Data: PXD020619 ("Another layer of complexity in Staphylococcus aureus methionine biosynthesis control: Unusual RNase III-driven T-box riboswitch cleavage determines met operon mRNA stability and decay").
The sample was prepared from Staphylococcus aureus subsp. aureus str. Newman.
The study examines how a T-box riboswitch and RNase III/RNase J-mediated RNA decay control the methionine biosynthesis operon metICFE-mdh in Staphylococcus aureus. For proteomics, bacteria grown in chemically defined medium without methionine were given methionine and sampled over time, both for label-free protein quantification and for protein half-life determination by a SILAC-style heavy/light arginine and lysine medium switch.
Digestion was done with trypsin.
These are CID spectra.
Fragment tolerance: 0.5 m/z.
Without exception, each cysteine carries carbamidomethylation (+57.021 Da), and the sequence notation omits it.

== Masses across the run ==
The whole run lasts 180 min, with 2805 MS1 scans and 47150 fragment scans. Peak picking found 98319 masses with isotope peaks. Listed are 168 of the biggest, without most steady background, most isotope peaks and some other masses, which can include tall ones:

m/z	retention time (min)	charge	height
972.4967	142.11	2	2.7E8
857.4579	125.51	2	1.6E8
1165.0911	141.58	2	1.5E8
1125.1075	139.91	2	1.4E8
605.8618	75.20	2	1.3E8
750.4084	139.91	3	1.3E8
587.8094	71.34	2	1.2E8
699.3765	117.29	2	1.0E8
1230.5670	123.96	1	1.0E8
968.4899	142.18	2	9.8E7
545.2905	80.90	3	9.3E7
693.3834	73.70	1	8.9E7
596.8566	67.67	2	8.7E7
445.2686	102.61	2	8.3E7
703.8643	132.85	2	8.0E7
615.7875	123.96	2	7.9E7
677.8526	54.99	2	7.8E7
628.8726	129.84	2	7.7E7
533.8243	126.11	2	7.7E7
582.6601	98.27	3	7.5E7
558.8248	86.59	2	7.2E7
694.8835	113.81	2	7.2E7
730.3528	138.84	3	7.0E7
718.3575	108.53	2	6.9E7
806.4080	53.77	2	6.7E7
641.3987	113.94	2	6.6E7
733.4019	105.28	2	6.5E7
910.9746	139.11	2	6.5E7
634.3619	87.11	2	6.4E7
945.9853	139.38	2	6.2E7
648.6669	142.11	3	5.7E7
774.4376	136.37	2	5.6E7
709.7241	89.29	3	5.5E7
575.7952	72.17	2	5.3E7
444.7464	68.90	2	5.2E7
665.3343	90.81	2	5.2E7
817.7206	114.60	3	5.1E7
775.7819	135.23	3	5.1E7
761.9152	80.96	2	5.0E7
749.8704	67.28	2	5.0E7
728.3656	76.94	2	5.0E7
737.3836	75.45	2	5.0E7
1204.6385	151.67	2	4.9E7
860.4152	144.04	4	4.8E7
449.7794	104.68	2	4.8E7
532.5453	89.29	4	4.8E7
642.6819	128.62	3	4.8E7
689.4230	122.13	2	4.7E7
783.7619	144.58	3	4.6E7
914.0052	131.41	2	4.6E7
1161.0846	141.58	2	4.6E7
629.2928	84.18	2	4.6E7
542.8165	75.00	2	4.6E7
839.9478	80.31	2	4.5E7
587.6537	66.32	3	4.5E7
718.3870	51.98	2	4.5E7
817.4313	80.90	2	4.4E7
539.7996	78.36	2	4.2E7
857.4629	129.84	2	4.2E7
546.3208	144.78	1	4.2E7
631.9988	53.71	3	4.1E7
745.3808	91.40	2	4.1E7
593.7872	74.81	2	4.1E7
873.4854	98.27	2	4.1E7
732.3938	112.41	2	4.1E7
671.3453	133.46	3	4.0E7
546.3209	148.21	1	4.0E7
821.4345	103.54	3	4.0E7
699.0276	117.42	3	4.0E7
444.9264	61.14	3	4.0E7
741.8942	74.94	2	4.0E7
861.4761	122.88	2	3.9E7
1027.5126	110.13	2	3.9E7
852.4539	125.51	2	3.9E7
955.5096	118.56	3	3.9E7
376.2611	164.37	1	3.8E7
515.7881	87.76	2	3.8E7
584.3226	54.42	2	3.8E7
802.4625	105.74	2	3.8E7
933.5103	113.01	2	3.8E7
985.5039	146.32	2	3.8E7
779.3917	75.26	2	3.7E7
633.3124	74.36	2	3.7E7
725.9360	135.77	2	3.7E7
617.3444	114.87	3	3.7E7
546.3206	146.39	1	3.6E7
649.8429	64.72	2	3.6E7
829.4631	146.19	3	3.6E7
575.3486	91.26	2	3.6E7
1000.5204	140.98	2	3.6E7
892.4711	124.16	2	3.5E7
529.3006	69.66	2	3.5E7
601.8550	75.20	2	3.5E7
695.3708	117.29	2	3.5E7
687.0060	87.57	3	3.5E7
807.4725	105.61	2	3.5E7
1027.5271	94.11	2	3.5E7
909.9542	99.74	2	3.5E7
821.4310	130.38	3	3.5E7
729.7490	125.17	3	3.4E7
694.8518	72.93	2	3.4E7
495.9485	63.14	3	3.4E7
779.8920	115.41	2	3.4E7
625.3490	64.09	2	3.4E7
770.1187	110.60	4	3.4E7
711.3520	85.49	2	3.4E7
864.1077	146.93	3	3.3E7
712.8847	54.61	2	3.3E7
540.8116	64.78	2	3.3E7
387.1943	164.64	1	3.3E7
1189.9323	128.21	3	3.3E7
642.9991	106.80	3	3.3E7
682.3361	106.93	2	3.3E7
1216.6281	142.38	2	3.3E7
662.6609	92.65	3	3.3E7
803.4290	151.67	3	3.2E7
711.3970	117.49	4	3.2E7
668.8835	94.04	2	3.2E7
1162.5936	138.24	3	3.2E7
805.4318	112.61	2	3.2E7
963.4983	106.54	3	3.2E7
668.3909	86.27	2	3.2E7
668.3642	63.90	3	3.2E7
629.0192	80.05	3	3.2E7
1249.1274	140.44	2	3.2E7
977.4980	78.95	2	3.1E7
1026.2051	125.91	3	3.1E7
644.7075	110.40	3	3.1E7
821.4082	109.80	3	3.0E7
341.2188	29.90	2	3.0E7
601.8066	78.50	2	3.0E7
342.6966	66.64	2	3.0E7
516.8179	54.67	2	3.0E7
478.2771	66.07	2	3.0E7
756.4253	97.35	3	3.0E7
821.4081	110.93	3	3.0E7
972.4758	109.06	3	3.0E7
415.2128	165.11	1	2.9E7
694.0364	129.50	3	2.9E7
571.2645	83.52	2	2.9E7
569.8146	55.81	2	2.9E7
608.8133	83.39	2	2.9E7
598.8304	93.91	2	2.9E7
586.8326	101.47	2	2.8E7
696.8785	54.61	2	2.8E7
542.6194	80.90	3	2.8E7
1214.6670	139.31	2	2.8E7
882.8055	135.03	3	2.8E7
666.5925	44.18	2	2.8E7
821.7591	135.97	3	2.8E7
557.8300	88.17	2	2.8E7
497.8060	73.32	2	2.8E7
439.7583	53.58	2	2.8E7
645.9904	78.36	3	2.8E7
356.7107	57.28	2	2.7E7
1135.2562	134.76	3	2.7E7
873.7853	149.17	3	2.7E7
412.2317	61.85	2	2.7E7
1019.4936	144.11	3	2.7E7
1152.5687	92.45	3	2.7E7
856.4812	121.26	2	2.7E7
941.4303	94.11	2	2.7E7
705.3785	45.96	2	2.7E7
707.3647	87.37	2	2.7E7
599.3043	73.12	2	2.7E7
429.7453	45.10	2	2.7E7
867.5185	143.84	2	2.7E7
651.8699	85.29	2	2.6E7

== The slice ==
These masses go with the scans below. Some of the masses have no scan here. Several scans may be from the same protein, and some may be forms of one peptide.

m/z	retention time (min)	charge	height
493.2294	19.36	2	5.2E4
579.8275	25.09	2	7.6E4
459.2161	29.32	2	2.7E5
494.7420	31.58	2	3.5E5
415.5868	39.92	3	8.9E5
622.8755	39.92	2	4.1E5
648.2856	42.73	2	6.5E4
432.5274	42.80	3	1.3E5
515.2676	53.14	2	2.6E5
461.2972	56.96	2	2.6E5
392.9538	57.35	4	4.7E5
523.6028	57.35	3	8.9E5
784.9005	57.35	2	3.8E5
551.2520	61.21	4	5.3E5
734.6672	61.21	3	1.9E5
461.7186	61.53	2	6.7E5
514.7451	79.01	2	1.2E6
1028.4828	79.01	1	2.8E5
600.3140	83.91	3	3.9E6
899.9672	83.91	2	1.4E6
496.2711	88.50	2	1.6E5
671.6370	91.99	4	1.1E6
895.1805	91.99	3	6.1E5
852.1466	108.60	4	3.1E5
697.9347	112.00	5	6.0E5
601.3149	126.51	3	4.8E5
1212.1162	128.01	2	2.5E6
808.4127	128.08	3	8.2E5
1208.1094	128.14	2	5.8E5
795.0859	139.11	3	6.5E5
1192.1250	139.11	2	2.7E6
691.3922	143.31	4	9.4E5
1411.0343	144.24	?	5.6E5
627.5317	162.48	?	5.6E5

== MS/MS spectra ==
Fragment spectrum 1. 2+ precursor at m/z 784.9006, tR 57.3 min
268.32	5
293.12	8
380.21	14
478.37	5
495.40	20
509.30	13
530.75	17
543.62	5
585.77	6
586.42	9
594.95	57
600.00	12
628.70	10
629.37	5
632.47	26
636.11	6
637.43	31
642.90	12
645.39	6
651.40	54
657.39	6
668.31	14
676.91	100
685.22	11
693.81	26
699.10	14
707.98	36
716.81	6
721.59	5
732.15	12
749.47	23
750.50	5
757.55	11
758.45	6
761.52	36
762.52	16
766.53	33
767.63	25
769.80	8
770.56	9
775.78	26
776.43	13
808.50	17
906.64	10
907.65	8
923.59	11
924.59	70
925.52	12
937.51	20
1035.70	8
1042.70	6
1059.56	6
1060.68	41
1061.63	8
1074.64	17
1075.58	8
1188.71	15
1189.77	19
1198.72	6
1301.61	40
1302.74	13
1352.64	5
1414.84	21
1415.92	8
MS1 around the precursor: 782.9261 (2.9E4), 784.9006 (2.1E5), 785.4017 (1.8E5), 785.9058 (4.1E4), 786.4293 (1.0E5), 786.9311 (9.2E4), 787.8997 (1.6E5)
Best hit: SEYEK(+8)YEHNILK(+8) (firm)
Assignments: {"268.32": "y2", "495.40": "y4", "632.47": "y5", "761.52": "y6", "924.59": "y7", "1060.68": "y8", "1189.77": "y9", "676.91": "y10^2", "380.21": "b3", "509.30": "b4", "645.39": "b5", "808.50": "b6", "937.51": "b7", "1074.64": "b8", "1188.71": "b9", "594.95": "b9^2", "1301.61": "b10", "651.40": "b10^2", "1414.84": "b11", "707.98": "b11^2", "478.37": "y4-NH3", "906.64": "y7-H2O", "1042.70": "y8-H2O", "762.52": "y6 iso1", "925.52": "y7 iso1", "1061.63": "y8 iso1", "1075.58": "b8 iso1", "1302.74": "b10 iso1", "1415.92": "b11 iso1"}

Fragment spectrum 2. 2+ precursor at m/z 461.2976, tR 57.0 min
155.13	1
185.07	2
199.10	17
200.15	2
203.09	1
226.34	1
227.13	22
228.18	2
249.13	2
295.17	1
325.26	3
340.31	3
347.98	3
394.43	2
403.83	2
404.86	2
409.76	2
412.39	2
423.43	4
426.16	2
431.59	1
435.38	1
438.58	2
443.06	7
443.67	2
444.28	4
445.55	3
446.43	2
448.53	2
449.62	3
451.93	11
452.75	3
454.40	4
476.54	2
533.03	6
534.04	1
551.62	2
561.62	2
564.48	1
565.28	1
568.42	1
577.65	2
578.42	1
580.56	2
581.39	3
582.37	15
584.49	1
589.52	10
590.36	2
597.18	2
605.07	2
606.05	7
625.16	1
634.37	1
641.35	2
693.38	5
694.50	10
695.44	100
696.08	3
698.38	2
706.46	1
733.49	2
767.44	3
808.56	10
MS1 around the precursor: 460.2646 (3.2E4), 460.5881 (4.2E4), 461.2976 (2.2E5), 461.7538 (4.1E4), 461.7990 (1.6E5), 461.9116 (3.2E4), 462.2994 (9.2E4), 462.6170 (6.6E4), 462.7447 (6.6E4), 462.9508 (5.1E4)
Best hit: ILIQEGIK(+8) (firm)
Assignments: {"325.26": "y3", "454.40": "y4", "582.37": "y5", "695.44": "y6", "808.56": "y7", "227.13": "b2", "340.31": "b3", "767.44": "b7", "199.10": "a2"}

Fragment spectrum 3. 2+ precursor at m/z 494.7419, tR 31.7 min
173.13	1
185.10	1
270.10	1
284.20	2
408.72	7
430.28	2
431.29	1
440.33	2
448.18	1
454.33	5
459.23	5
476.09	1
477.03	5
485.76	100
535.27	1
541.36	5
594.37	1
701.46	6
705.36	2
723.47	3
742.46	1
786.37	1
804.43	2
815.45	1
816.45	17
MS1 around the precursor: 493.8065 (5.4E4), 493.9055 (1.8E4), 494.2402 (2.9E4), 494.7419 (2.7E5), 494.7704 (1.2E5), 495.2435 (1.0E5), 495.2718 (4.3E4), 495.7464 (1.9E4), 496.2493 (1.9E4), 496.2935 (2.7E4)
Best hit: ATDCSGLVR(+10) (firm)
Assignments: {"284.20": "y2", "454.33": "y4", "541.36": "y5", "701.46": "y6", "816.45": "y7", "408.72": "y7^2", "459.23": "y8^2", "173.13": "b2", "448.18": "b4", "705.36": "b7", "804.43": "b8", "270.10": "b3-H2O", "430.28": "b4-H2O", "786.37": "b8-H2O", "485.76": "precursor-H2O^2"}

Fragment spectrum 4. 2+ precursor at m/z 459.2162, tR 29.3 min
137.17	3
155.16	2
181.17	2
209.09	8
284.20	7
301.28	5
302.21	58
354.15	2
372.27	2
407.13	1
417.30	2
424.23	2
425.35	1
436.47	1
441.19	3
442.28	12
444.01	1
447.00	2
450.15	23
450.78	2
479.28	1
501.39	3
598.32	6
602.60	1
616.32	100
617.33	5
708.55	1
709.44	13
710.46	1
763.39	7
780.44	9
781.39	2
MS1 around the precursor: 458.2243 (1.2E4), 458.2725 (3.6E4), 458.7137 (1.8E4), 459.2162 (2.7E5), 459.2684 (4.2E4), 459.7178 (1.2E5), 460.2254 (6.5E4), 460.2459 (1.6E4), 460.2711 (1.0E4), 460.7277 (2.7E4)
Best hit: HAYEDFK(+8) (firm)
Assignments: {"155.16": "y1", "302.21": "y2", "417.30": "y3", "709.44": "y5", "780.44": "y6", "209.09": "b2", "372.27": "b3", "501.39": "b4", "616.32": "b5", "137.17": "y1-H2O", "284.20": "y2-H2O", "354.15": "b3-H2O", "598.32": "b5-H2O", "181.17": "a2", "450.15": "precursor-H2O^2", "617.33": "b5 iso1", "710.46": "y5 iso1", "781.39": "y6 iso1"}

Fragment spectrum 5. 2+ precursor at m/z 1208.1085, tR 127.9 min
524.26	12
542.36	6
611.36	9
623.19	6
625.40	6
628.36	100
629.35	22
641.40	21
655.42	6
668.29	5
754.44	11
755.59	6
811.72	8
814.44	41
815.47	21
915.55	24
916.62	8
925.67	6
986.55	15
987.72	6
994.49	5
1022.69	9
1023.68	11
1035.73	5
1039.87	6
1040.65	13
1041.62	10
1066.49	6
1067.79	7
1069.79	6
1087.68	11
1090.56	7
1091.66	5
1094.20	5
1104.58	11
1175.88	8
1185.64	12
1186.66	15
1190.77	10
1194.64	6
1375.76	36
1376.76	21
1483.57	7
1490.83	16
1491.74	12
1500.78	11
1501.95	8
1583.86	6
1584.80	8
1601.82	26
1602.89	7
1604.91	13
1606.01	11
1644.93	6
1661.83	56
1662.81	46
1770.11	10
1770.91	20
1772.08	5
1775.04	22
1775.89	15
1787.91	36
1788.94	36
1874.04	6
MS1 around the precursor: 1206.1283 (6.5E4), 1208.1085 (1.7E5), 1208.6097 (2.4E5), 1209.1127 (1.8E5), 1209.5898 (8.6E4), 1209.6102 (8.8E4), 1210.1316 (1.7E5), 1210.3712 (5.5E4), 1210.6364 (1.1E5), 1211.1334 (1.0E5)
Best hit: EIEVAVLGNDYPEATWPGEVVK (firm)
Assignments: {"628.36": "y6", "814.44": "y7", "915.55": "y8", "986.55": "y9", "1375.76": "y12", "1490.83": "y13", "1604.91": "y14", "1661.83": "y15", "1775.04": "y16", "1874.04": "y17", "542.36": "b5", "641.40": "b6", "754.44": "b7", "925.67": "b9", "1040.65": "b10", "1500.78": "b14", "1601.82": "b15", "1787.91": "b16", "611.36": "y6-NH3", "1194.64": "y11-H2O", "1644.93": "y15-NH3", "524.26": "b5-H2O", "1023.68": "b10-NH3", "1185.64": "b11-H2O", "1186.66": "b11-NH3", "1583.86": "b15-H2O", "1584.80": "b15-NH3", "1770.91": "b16-NH3", "1022.69": "y19^2 or b10-H2O", "629.35": "y6 iso1", "755.59": "b7 iso1", "815.47": "y7 iso1", "916.62": "y8 iso1", "987.72": "y9 iso1", "1041.62": "b10 iso1", "1376.76": "y12 iso1", "1491.74": "y13 iso1", "1501.95": "b14 iso1", "1602.89": "b15 iso1", "1606.01": "y14 iso1", "1662.81": "y15 iso1", "1772.08": "b16-NH3 iso1", "1775.89": "y16 iso1", "1788.94": "b16 iso1"}

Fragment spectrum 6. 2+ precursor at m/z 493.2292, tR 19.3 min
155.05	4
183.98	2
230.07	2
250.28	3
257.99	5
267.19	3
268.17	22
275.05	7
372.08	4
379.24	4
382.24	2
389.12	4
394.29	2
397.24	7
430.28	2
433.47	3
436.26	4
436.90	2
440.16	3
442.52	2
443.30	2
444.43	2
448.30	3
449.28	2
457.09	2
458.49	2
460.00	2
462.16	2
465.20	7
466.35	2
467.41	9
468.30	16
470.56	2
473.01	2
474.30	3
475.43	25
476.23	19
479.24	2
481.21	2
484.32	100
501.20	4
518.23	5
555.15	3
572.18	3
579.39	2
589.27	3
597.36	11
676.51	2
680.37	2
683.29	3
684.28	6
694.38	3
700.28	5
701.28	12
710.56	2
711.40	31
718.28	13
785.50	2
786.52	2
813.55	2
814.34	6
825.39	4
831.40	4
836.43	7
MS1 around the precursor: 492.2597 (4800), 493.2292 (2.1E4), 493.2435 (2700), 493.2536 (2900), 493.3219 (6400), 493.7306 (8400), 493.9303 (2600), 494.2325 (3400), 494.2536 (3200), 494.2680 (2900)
Best hit: CNNEAELK(+8) (firm)
Assignments: {"155.05": "y1", "268.17": "y2", "397.24": "y3", "468.30": "y4", "597.36": "y5", "711.40": "y6", "825.39": "y7", "275.05": "b2", "389.12": "b3", "518.23": "b4", "589.27": "b5", "718.28": "b6", "831.40": "b7", "250.28": "y2-H2O", "379.24": "y3-H2O", "694.38": "y6-NH3", "257.99": "b2-NH3", "372.08": "b3-NH3", "501.20": "b4-NH3", "572.18": "b5-NH3", "700.28": "b6-H2O", "701.28": "b6-NH3", "814.34": "b7-NH3", "484.32": "precursor-H2O^2"}

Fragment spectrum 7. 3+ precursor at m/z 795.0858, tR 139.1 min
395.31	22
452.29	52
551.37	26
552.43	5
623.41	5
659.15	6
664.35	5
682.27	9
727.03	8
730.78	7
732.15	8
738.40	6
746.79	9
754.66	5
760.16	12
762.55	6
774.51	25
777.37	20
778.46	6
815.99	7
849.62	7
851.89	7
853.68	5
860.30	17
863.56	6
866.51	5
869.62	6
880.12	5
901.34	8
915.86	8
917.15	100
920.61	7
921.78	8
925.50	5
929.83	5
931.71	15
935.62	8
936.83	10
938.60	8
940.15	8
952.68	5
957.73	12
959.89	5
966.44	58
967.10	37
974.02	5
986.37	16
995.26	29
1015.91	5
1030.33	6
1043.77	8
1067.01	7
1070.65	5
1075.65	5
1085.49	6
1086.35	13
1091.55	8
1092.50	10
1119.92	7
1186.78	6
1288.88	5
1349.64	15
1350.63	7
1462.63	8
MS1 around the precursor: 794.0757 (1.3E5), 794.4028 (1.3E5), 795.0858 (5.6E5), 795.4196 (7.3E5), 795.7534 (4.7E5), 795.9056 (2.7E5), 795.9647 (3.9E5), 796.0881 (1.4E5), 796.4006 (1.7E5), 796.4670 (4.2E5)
Best hit: SIAEENNLSDLYLEQLVGPLR(+10) (good)
Assignments: {"395.31": "y3", "452.29": "y4", "551.37": "y5", "664.35": "y6", "1092.50": "y19^2", "1349.64": "b12", "1462.63": "b13", "732.15": "b13^2", "860.30": "b15^2", "917.15": "b16^2", "966.44": "b17^2", "995.26": "b18^2", "1043.77": "b19^2", "774.51": "y7-H2O", "957.73": "b17-H2O^2", "552.43": "y5 iso1", "1350.63": "b12 iso1"}

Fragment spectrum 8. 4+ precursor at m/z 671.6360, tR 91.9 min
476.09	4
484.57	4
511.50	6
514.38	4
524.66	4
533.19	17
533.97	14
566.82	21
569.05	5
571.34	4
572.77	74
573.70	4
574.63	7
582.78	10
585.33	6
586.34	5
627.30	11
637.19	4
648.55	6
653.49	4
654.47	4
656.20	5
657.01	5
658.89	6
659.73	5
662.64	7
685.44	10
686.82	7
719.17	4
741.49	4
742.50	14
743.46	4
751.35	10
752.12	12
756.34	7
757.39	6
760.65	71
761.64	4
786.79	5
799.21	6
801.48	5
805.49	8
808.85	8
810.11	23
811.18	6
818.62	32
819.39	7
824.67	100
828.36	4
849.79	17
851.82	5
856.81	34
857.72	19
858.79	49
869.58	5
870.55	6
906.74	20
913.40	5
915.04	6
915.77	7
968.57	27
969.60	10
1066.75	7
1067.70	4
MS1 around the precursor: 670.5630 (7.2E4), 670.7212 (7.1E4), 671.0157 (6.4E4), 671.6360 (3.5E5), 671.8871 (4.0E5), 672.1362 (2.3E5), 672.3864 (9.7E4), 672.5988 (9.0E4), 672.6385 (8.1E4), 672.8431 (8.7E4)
Best hit: LVNDK(+8)LNYPVFVK(+8)PANLGSSVGISK(+8) (firm)
Assignments: {"685.44": "y7", "742.50": "y8", "969.60": "y10", "760.65": "y15^2", "810.11": "y16^2", "858.79": "y17^2", "627.30": "y18^3", "824.67": "y23^3", "805.49": "b7", "968.57": "b8", "533.19": "b9^2", "582.78": "b10^2", "915.04": "b16^2", "572.77": "y17^3 or b15^3", "743.46": "y8 iso1"}

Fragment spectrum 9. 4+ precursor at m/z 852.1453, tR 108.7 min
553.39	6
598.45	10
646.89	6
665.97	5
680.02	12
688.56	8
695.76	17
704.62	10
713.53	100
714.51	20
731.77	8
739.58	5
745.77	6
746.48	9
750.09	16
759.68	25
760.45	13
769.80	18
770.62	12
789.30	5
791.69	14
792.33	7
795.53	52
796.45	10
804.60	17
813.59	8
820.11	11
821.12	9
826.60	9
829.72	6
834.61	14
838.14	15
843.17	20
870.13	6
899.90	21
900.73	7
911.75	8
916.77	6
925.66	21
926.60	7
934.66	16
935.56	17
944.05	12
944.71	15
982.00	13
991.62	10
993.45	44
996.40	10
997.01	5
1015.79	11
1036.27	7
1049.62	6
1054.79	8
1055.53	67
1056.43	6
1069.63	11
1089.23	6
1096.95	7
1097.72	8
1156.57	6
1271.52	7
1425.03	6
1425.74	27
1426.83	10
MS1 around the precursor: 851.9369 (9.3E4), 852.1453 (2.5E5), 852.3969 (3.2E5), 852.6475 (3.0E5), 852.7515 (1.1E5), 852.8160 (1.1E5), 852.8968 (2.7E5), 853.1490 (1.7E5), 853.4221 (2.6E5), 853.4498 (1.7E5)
Best hit: EIGEFSEHHFYCAIFIPSTEDHAYQLEK(+8) (firm)
Assignments: {"1425.74": "y12", "713.53": "y12^2", "899.90": "y15^2", "935.56": "y16^2", "1015.79": "y17^2", "1096.95": "y18^2", "826.60": "y20^3", "993.45": "y24^3", "1055.53": "y26^3", "792.33": "b7", "804.60": "b13^2", "934.66": "b15^2", "834.61": "y14-H2O^2", "795.53": "b13-H2O^2", "925.66": "b15-H2O^2", "982.00": "b16-H2O^2", "1426.83": "y12 iso1"}

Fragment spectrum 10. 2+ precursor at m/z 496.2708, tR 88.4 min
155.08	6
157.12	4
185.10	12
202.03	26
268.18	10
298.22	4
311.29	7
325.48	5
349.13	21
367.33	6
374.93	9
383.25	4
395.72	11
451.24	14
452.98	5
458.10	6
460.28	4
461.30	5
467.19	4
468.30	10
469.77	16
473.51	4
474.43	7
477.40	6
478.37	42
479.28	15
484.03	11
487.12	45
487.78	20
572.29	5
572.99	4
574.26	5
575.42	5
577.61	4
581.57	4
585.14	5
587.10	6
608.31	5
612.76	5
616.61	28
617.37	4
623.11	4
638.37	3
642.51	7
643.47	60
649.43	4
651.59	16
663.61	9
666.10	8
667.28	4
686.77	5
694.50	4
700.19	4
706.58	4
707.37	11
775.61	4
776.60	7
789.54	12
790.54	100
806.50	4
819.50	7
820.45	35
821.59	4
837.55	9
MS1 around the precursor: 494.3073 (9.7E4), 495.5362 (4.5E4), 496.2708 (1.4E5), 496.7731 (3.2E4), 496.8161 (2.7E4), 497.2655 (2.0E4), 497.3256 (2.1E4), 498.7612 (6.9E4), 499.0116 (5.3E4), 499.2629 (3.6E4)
Best hit: SNFFEVIK(+8) (firm)
Assignments: {"155.08": "y1", "268.18": "y2", "367.33": "y3", "643.47": "y5", "790.54": "y6", "395.72": "y6^2", "202.03": "b2", "349.13": "b3", "837.55": "b7", "185.10": "b2-NH3", "608.31": "b5-NH3", "707.37": "b6-NH3", "819.50": "b7-H2O", "820.45": "b7-NH3", "468.30": "a4", "478.37": "b4-H2O or y4-H2O", "487.12": "precursor-H2O^2", "821.59": "b7-NH3 iso1"}

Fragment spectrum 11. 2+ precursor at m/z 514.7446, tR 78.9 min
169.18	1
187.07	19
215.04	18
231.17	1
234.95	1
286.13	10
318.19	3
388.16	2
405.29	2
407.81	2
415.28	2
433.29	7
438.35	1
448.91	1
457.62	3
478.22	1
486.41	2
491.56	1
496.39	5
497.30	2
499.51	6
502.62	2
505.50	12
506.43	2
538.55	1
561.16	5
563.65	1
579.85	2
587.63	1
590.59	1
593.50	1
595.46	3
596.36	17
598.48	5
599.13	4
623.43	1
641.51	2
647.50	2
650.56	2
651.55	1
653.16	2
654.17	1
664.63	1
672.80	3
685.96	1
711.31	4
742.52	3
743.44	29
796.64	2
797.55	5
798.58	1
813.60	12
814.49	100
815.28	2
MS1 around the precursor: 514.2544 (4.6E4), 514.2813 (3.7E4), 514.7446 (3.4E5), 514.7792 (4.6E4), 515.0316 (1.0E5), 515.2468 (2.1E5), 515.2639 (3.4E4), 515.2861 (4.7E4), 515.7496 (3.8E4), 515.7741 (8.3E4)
Best hit: DVAFYDYK(+8) (firm)
Assignments: {"318.19": "y2", "743.44": "y5", "814.49": "y6", "407.81": "y6^2", "215.04": "b2", "286.13": "b3", "711.31": "b6", "187.07": "a2", "405.29": "a4", "596.36": "y4 or b5", "505.50": "precursor-H2O^2"}

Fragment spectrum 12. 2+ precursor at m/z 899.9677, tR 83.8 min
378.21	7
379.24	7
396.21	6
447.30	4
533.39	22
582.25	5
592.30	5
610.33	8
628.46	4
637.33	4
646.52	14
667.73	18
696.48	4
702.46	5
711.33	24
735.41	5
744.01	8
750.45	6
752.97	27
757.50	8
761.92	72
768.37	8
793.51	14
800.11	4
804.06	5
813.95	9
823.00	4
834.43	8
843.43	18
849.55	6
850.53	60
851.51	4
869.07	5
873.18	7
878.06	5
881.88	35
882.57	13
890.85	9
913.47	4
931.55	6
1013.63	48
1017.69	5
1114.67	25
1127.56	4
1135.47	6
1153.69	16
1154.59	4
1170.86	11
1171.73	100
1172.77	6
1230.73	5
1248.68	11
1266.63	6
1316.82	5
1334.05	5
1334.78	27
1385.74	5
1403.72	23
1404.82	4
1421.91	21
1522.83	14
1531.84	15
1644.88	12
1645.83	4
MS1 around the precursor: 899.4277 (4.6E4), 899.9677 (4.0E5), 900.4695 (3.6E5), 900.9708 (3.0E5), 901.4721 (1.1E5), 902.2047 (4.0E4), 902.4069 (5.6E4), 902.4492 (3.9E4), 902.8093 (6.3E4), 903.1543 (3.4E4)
Best hit: LYTSYGTYGFLHQIK(+8) (firm)
Assignments: {"396.21": "y3", "533.39": "y4", "646.52": "y5", "793.51": "y6", "850.53": "y7", "1013.63": "y8", "1114.67": "y9", "1171.73": "y10", "1334.78": "y11", "1421.91": "y12", "711.33": "y12^2", "1522.83": "y13", "761.92": "y13^2", "843.43": "y14^2", "378.21": "b3", "1266.63": "b11", "1403.72": "b12", "1531.84": "b13", "1644.88": "b14", "823.00": "b14^2", "379.24": "y3-NH3", "1316.82": "y11-H2O", "752.97": "y13-H2O^2", "447.30": "b4-H2O", "610.33": "b5-H2O", "768.37": "b7-H2O", "931.55": "b8-H2O", "1248.68": "b11-H2O", "1385.74": "b12-H2O", "1153.69": "y10-H2O or b10", "890.85": "precursor-H2O^2", "851.51": "y7 iso1", "1172.77": "y10 iso1", "1645.83": "b14 iso1"}

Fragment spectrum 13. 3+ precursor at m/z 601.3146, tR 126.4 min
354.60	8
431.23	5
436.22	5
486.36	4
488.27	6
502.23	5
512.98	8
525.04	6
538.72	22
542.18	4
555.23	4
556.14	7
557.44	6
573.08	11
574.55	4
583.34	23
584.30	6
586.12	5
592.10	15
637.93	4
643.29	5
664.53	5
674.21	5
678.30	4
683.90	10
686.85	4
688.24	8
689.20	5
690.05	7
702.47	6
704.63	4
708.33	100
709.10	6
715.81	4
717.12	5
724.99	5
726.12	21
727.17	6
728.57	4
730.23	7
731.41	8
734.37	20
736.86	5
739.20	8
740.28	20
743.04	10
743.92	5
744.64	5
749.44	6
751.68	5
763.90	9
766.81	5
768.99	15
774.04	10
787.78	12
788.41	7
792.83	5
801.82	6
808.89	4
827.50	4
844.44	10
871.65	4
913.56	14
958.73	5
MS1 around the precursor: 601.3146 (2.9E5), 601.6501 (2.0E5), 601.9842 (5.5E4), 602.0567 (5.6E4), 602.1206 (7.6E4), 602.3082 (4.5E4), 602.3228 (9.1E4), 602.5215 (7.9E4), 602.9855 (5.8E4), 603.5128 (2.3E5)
Best hit: LWENMGLSYPELITK(+8) (fair)
Assignments: {"708.33": "y6", "871.65": "y7", "674.21": "b5", "731.41": "b6", "844.44": "b7", "774.04": "b13^2", "743.04": "y13-H2O^2", "538.72": "b9-H2O^2"}

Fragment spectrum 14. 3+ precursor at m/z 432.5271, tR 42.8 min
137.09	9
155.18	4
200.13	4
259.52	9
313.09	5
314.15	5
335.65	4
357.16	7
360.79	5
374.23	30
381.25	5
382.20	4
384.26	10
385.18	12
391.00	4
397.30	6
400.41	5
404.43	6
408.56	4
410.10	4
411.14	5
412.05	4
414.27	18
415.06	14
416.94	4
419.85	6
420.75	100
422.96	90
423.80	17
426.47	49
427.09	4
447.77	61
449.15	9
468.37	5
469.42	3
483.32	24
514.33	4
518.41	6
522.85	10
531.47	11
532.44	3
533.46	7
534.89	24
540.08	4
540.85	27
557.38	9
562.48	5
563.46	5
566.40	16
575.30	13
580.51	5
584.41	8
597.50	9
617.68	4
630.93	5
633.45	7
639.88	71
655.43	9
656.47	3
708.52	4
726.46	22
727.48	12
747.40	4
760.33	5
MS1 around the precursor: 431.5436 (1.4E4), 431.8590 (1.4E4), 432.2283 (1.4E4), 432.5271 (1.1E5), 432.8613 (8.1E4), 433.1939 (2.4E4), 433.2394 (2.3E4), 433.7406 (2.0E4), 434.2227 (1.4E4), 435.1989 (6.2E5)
Best hit: QSDAFNDHFSK (firm)
Assignments: {"381.25": "y3", "518.41": "y4", "747.40": "y6", "447.77": "y7^2", "483.32": "y8^2", "540.85": "y9^2", "584.41": "y10^2", "313.09": "b3-H2O", "314.15": "b3-NH3", "385.18": "b4-NH3", "449.15": "b8-H2O^2", "522.85": "b9-H2O^2", "566.40": "b10-H2O^2", "374.23": "y6^2 or a4", "575.30": "b10^2 or y10-H2O^2", "426.47": "precursor-H2O^3"}

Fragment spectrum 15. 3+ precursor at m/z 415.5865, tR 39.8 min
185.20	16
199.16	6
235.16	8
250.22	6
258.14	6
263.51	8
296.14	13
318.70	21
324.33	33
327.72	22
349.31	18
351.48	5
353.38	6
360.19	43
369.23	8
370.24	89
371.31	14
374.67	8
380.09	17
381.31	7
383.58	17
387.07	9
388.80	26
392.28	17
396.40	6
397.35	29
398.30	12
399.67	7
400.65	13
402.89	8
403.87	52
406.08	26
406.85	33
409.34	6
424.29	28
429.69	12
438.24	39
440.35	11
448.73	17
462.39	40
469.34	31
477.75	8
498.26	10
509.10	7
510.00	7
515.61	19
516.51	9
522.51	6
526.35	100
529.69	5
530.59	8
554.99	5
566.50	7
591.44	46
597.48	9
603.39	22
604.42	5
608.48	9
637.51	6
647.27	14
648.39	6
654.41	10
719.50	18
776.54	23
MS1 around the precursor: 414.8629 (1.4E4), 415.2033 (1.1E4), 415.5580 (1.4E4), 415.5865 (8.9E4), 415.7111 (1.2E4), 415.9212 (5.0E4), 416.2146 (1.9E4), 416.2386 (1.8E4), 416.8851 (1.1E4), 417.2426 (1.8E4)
Best hit: K(+8)LVIEQGVNAR(+10) (firm)
Assignments: {"185.20": "y1", "370.24": "y3", "469.34": "y4", "235.16": "y4^2", "526.35": "y5", "654.41": "y6", "327.72": "y6^2", "392.28": "y7^2", "448.73": "y8^2", "498.26": "y9^2", "554.99": "y10^2", "250.22": "b2", "349.31": "b3", "462.39": "b4", "591.44": "b5", "296.14": "b5^2", "719.50": "b6", "360.19": "b6^2", "776.54": "b7", "388.80": "b7^2", "438.24": "b8^2", "371.31": "y3 iso1"}

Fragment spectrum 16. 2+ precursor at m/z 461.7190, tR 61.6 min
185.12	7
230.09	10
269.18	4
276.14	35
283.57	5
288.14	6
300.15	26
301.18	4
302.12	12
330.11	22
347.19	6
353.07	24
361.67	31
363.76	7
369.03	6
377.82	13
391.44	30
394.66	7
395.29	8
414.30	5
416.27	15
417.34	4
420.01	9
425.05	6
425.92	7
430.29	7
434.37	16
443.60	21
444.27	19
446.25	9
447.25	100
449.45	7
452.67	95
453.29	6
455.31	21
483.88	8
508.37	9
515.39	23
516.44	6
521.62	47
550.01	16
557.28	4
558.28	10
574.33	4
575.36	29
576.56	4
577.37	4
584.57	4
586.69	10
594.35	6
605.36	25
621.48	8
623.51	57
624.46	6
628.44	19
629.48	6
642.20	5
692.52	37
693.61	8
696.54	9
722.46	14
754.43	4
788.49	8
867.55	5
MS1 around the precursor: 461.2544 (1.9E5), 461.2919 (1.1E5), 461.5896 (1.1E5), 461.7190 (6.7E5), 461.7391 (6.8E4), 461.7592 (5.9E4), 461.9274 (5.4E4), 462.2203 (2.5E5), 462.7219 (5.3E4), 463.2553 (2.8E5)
Best hit: EAFQFDR(+10) (firm)
Assignments: {"185.12": "y1", "300.15": "y2", "447.25": "y3", "575.36": "y4", "722.46": "y5", "361.67": "y5^2", "623.51": "b5", "430.29": "y3-NH3", "557.28": "y4-H2O", "558.28": "y4-NH3", "605.36": "b5-H2O", "452.67": "precursor-H2O^2", "624.46": "b5 iso1"}

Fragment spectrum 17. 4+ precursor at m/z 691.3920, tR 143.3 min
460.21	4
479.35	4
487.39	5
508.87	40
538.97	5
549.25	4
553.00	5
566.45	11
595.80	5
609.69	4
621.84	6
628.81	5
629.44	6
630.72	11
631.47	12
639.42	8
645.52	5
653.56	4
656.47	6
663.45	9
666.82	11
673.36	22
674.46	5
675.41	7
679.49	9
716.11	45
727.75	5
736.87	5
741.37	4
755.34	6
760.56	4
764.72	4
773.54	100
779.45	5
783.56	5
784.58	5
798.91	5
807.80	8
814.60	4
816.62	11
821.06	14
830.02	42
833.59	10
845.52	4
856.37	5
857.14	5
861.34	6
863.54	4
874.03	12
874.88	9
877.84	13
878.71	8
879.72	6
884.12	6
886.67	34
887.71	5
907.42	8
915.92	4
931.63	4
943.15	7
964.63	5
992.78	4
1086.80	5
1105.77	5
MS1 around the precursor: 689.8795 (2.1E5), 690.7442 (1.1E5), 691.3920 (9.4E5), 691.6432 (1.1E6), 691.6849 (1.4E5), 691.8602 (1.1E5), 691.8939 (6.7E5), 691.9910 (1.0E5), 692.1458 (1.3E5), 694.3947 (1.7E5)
Best hit: EK(+8)EGLLTVLILDGLEDPHNLGSILR(+10) (firm)
Assignments: {"508.87": "y9^2", "566.45": "y10^2", "630.72": "y11^2", "716.11": "y13^2", "773.54": "y14^2", "830.02": "y15^2", "886.67": "y16^2", "943.15": "y17^2", "779.45": "b7", "666.82": "b12^2", "816.62": "b15^2", "874.03": "b16^2", "821.06": "y15-H2O^2"}

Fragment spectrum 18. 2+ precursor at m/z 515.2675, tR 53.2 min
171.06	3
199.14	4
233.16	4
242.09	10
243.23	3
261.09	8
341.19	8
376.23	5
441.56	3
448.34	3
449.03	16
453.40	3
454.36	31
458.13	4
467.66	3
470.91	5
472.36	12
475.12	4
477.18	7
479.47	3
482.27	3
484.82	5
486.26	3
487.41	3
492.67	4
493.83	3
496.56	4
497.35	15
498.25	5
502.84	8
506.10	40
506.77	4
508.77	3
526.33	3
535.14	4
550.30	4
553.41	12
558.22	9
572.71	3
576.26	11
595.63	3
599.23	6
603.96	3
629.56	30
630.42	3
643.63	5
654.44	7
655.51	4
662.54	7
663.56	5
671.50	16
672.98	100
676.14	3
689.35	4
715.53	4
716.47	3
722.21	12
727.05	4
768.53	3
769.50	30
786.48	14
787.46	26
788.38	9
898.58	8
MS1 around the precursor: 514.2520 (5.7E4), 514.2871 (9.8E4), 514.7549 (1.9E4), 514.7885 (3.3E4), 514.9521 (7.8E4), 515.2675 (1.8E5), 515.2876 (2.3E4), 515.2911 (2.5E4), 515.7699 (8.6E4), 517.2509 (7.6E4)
Best hit: MEDTVIVGR(+10) (firm)
Assignments: {"242.09": "y2", "341.19": "y3", "454.36": "y4", "553.41": "y5", "654.44": "y6", "769.50": "y7", "898.58": "y8", "261.09": "b2", "376.23": "b3", "477.18": "b4", "576.26": "b5", "689.35": "b6", "558.22": "b5-H2O", "233.16": "a2", "506.10": "precursor-H2O^2", "655.51": "y6 iso1"}

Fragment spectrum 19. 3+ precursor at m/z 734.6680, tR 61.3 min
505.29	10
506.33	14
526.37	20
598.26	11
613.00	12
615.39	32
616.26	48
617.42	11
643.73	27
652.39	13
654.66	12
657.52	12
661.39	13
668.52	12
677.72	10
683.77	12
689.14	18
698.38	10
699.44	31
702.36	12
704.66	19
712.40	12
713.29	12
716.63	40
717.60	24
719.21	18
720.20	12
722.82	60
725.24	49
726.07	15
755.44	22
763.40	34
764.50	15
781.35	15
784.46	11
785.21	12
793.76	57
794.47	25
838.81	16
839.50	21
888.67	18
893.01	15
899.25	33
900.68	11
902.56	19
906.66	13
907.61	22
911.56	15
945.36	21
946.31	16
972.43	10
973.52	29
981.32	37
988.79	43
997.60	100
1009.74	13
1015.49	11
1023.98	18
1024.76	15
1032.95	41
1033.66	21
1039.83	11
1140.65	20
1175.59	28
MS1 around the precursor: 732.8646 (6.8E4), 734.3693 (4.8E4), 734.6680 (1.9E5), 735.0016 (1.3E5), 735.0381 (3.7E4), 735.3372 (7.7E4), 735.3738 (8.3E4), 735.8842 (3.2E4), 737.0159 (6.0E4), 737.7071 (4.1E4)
Best hit: HAYEDFK(+8)QSDAFNDHFSK(+8) (firm)
Assignments: {"526.37": "y4", "755.44": "y6", "902.56": "y7", "973.52": "y8", "1175.59": "y10", "652.39": "y11^2", "793.76": "y13^2", "997.60": "y16^2", "1032.95": "y17^2", "616.26": "b5", "763.40": "b6", "615.39": "b10^2", "781.35": "b13^2", "981.32": "b16^2", "598.26": "b5-H2O", "617.42": "b5 iso1", "764.50": "b6 iso1"}

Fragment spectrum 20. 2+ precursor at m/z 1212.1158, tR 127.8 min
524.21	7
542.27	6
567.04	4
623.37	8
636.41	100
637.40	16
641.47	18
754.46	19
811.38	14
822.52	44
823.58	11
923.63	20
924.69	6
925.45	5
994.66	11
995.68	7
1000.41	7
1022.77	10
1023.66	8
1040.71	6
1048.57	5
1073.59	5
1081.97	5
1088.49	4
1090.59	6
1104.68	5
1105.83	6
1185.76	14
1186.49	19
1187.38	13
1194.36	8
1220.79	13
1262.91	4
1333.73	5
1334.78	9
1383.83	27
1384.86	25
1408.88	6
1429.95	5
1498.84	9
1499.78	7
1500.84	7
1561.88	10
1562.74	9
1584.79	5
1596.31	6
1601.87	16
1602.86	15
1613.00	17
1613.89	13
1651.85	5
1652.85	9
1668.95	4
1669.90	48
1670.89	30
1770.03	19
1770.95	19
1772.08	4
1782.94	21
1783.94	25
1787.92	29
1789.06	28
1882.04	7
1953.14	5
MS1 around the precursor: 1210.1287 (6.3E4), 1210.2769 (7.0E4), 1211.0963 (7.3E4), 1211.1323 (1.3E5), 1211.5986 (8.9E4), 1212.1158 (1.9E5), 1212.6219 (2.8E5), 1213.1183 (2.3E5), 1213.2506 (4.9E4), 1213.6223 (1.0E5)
Compared with scan 5, the neutral mass is about 8.01 Da heavier. Shared peaks include that scan's b5, b6, b7, b10, b14, b15 and b16. Moved by the same mass: that scan's y6 to 636.41, y7 to 822.52, y8 to 923.63, y9 to 994.66, y12 to 1383.83.
Best hit: EIEVAVLGNDYPEATWPGEVVK(+8) (firm)
Assignments: {"636.41": "y6", "822.52": "y7", "923.63": "y8", "994.66": "y9", "1220.79": "y11", "1383.83": "y12", "1498.84": "y13", "1613.00": "y14", "1669.90": "y15", "1782.94": "y16", "1882.04": "y17", "1953.14": "y18", "542.27": "b5", "641.47": "b6", "754.46": "b7", "1040.71": "b10", "1429.95": "b13", "1500.84": "b14", "1601.87": "b15", "1787.92": "b16", "1651.85": "y15-H2O", "1652.85": "y15-NH3", "623.37": "b6-H2O", "1185.76": "b11-H2O", "1584.79": "b15-NH3", "1770.03": "b16-H2O", "637.40": "y6 iso1", "823.58": "y7 iso1", "924.69": "y8 iso1", "995.68": "y9 iso1", "1384.86": "y12 iso1", "1499.78": "y13 iso1", "1602.86": "b15 iso1", "1613.89": "y14 iso1", "1670.89": "y15 iso1", "1783.94": "y16 iso1", "1789.06": "b16 iso1"}

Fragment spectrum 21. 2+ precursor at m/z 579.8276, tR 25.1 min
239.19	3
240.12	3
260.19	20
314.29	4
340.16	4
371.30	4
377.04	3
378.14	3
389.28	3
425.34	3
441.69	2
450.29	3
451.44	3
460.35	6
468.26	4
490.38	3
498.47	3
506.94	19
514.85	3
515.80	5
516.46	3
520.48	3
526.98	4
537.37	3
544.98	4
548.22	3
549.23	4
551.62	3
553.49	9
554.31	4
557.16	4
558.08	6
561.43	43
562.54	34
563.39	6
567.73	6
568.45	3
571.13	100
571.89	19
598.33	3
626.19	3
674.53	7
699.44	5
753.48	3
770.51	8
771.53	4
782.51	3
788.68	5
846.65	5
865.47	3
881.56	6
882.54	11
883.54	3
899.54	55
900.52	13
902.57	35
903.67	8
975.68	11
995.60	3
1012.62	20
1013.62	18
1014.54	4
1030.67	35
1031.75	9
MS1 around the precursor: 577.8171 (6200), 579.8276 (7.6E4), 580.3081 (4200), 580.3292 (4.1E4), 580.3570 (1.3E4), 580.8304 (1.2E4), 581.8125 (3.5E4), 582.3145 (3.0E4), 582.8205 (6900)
Best hit: KQNNITAEIK (firm)
Assignments: {"260.19": "y2", "389.28": "y3", "460.35": "y4", "561.43": "y5", "674.53": "y6", "902.57": "y8", "1030.67": "y9", "598.33": "b5", "699.44": "b6", "899.54": "b8", "1012.62": "b9", "239.19": "b2-H2O", "240.12": "b2-NH3", "468.26": "b4-NH3", "753.48": "b7-NH3", "881.56": "b8-H2O", "882.54": "b8-NH3", "995.60": "b9-NH3", "506.94": "b9^2 or y9-H2O^2", "571.13": "precursor-H2O^2", "883.54": "b8-NH3 iso1", "900.52": "b8 iso1", "903.67": "y8 iso1", "1031.75": "y9 iso1"}

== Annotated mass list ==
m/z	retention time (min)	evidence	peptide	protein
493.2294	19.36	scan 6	CNNEAELK(+8)	ddl
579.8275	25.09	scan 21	KQNNITAEIK	ddl
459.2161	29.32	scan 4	HAYEDFK(+8)	traP
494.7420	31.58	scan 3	ATDCSGLVR(+10)	ddl
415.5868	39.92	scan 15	K(+8)LVIEQGVNAR(+10)	ddl
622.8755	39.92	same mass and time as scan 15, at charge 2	K(+8)LVIEQGVNAR(+10)	ddl
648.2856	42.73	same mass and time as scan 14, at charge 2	QSDAFNDHFSK	traP
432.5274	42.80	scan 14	QSDAFNDHFSK	traP
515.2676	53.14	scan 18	MEDTVIVGR(+10)	NWMN_0494 (or a close relative)
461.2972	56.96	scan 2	ILIQEGIK(+8)	NWMN_0494 (or a close relative)
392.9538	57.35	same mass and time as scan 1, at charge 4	SEYEK(+8)YEHNILK(+8)	ddl
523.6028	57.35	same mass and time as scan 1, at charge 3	SEYEK(+8)YEHNILK(+8)	ddl
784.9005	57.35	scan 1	SEYEK(+8)YEHNILK(+8)	ddl
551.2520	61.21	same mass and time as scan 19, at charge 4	HAYEDFK(+8)QSDAFNDHFSK(+8)	traP
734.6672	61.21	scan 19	HAYEDFK(+8)QSDAFNDHFSK(+8)	traP
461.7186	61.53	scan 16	EAFQFDR(+10)	ddl
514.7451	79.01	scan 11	DVAFYDYK(+8)	ddl
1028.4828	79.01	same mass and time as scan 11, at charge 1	DVAFYDYK(+8)	ddl
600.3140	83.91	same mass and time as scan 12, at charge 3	LYTSYGTYGFLHQIK(+8)	traP
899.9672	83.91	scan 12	LYTSYGTYGFLHQIK(+8)	traP
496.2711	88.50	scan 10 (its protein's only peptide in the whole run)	SNFFEVIK(+8)	Prephenate dehydratase (A0A0H3KDU2) (rests on one peptide)
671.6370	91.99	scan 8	LVNDK(+8)LNYPVFVK(+8)PANLGSSVGISK(+8)	ddl
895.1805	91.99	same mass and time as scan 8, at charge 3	LVNDK(+8)LNYPVFVK(+8)PANLGSSVGISK(+8)	ddl
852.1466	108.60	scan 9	EIGEFSEHHFYCAIFIPSTEDHAYQLEK(+8)	traP
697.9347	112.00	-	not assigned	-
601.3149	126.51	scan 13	LWENMGLSYPELITK(+8) (uncertain)	ddl, if the peptide is right
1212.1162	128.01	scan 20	EIEVAVLGNDYPEATWPGEVVK(+8)	ddl
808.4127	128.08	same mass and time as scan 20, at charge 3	EIEVAVLGNDYPEATWPGEVVK(+8)	ddl
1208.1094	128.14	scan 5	EIEVAVLGNDYPEATWPGEVVK	ddl
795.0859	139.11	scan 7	SIAEENNLSDLYLEQLVGPLR(+10)	Uncharacterized protein (A0A0H3K8V5)
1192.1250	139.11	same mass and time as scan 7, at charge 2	SIAEENNLSDLYLEQLVGPLR(+10)	Uncharacterized protein (A0A0H3K8V5)
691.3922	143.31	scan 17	EK(+8)EGLLTVLILDGLEDPHNLGSILR(+10)	NWMN_0494
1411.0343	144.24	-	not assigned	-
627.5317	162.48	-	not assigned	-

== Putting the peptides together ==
- Scans 1, 3, 5, 6, 8, 11, 15, 16, 20 and 21: 9 peptides of D-alanine--D-alanine ligase (ddl, A6QIS7). These scans cover residues 51-60, 153-197, 202-249 and 283-291 of its 356 residues. Scan 13 may belong here too.
- Scans 2, 17 and 18: 3 peptides of Putative TrmH family tRNA/rRNA methyltransferase (NWMN_0494, Q9AGT0). These scans cover residues 1-9, 25-32 and 90-114 of its 248 residues. 2 of the peptides could also come from a close relative.
- Scans 4, 9, 12, 14 and 19: 5 peptides of Signal transduction protein TRAP (traP, Q7A2Q4). These scans cover residues 4-18, 58-85 and 124-141 of its 167 residues.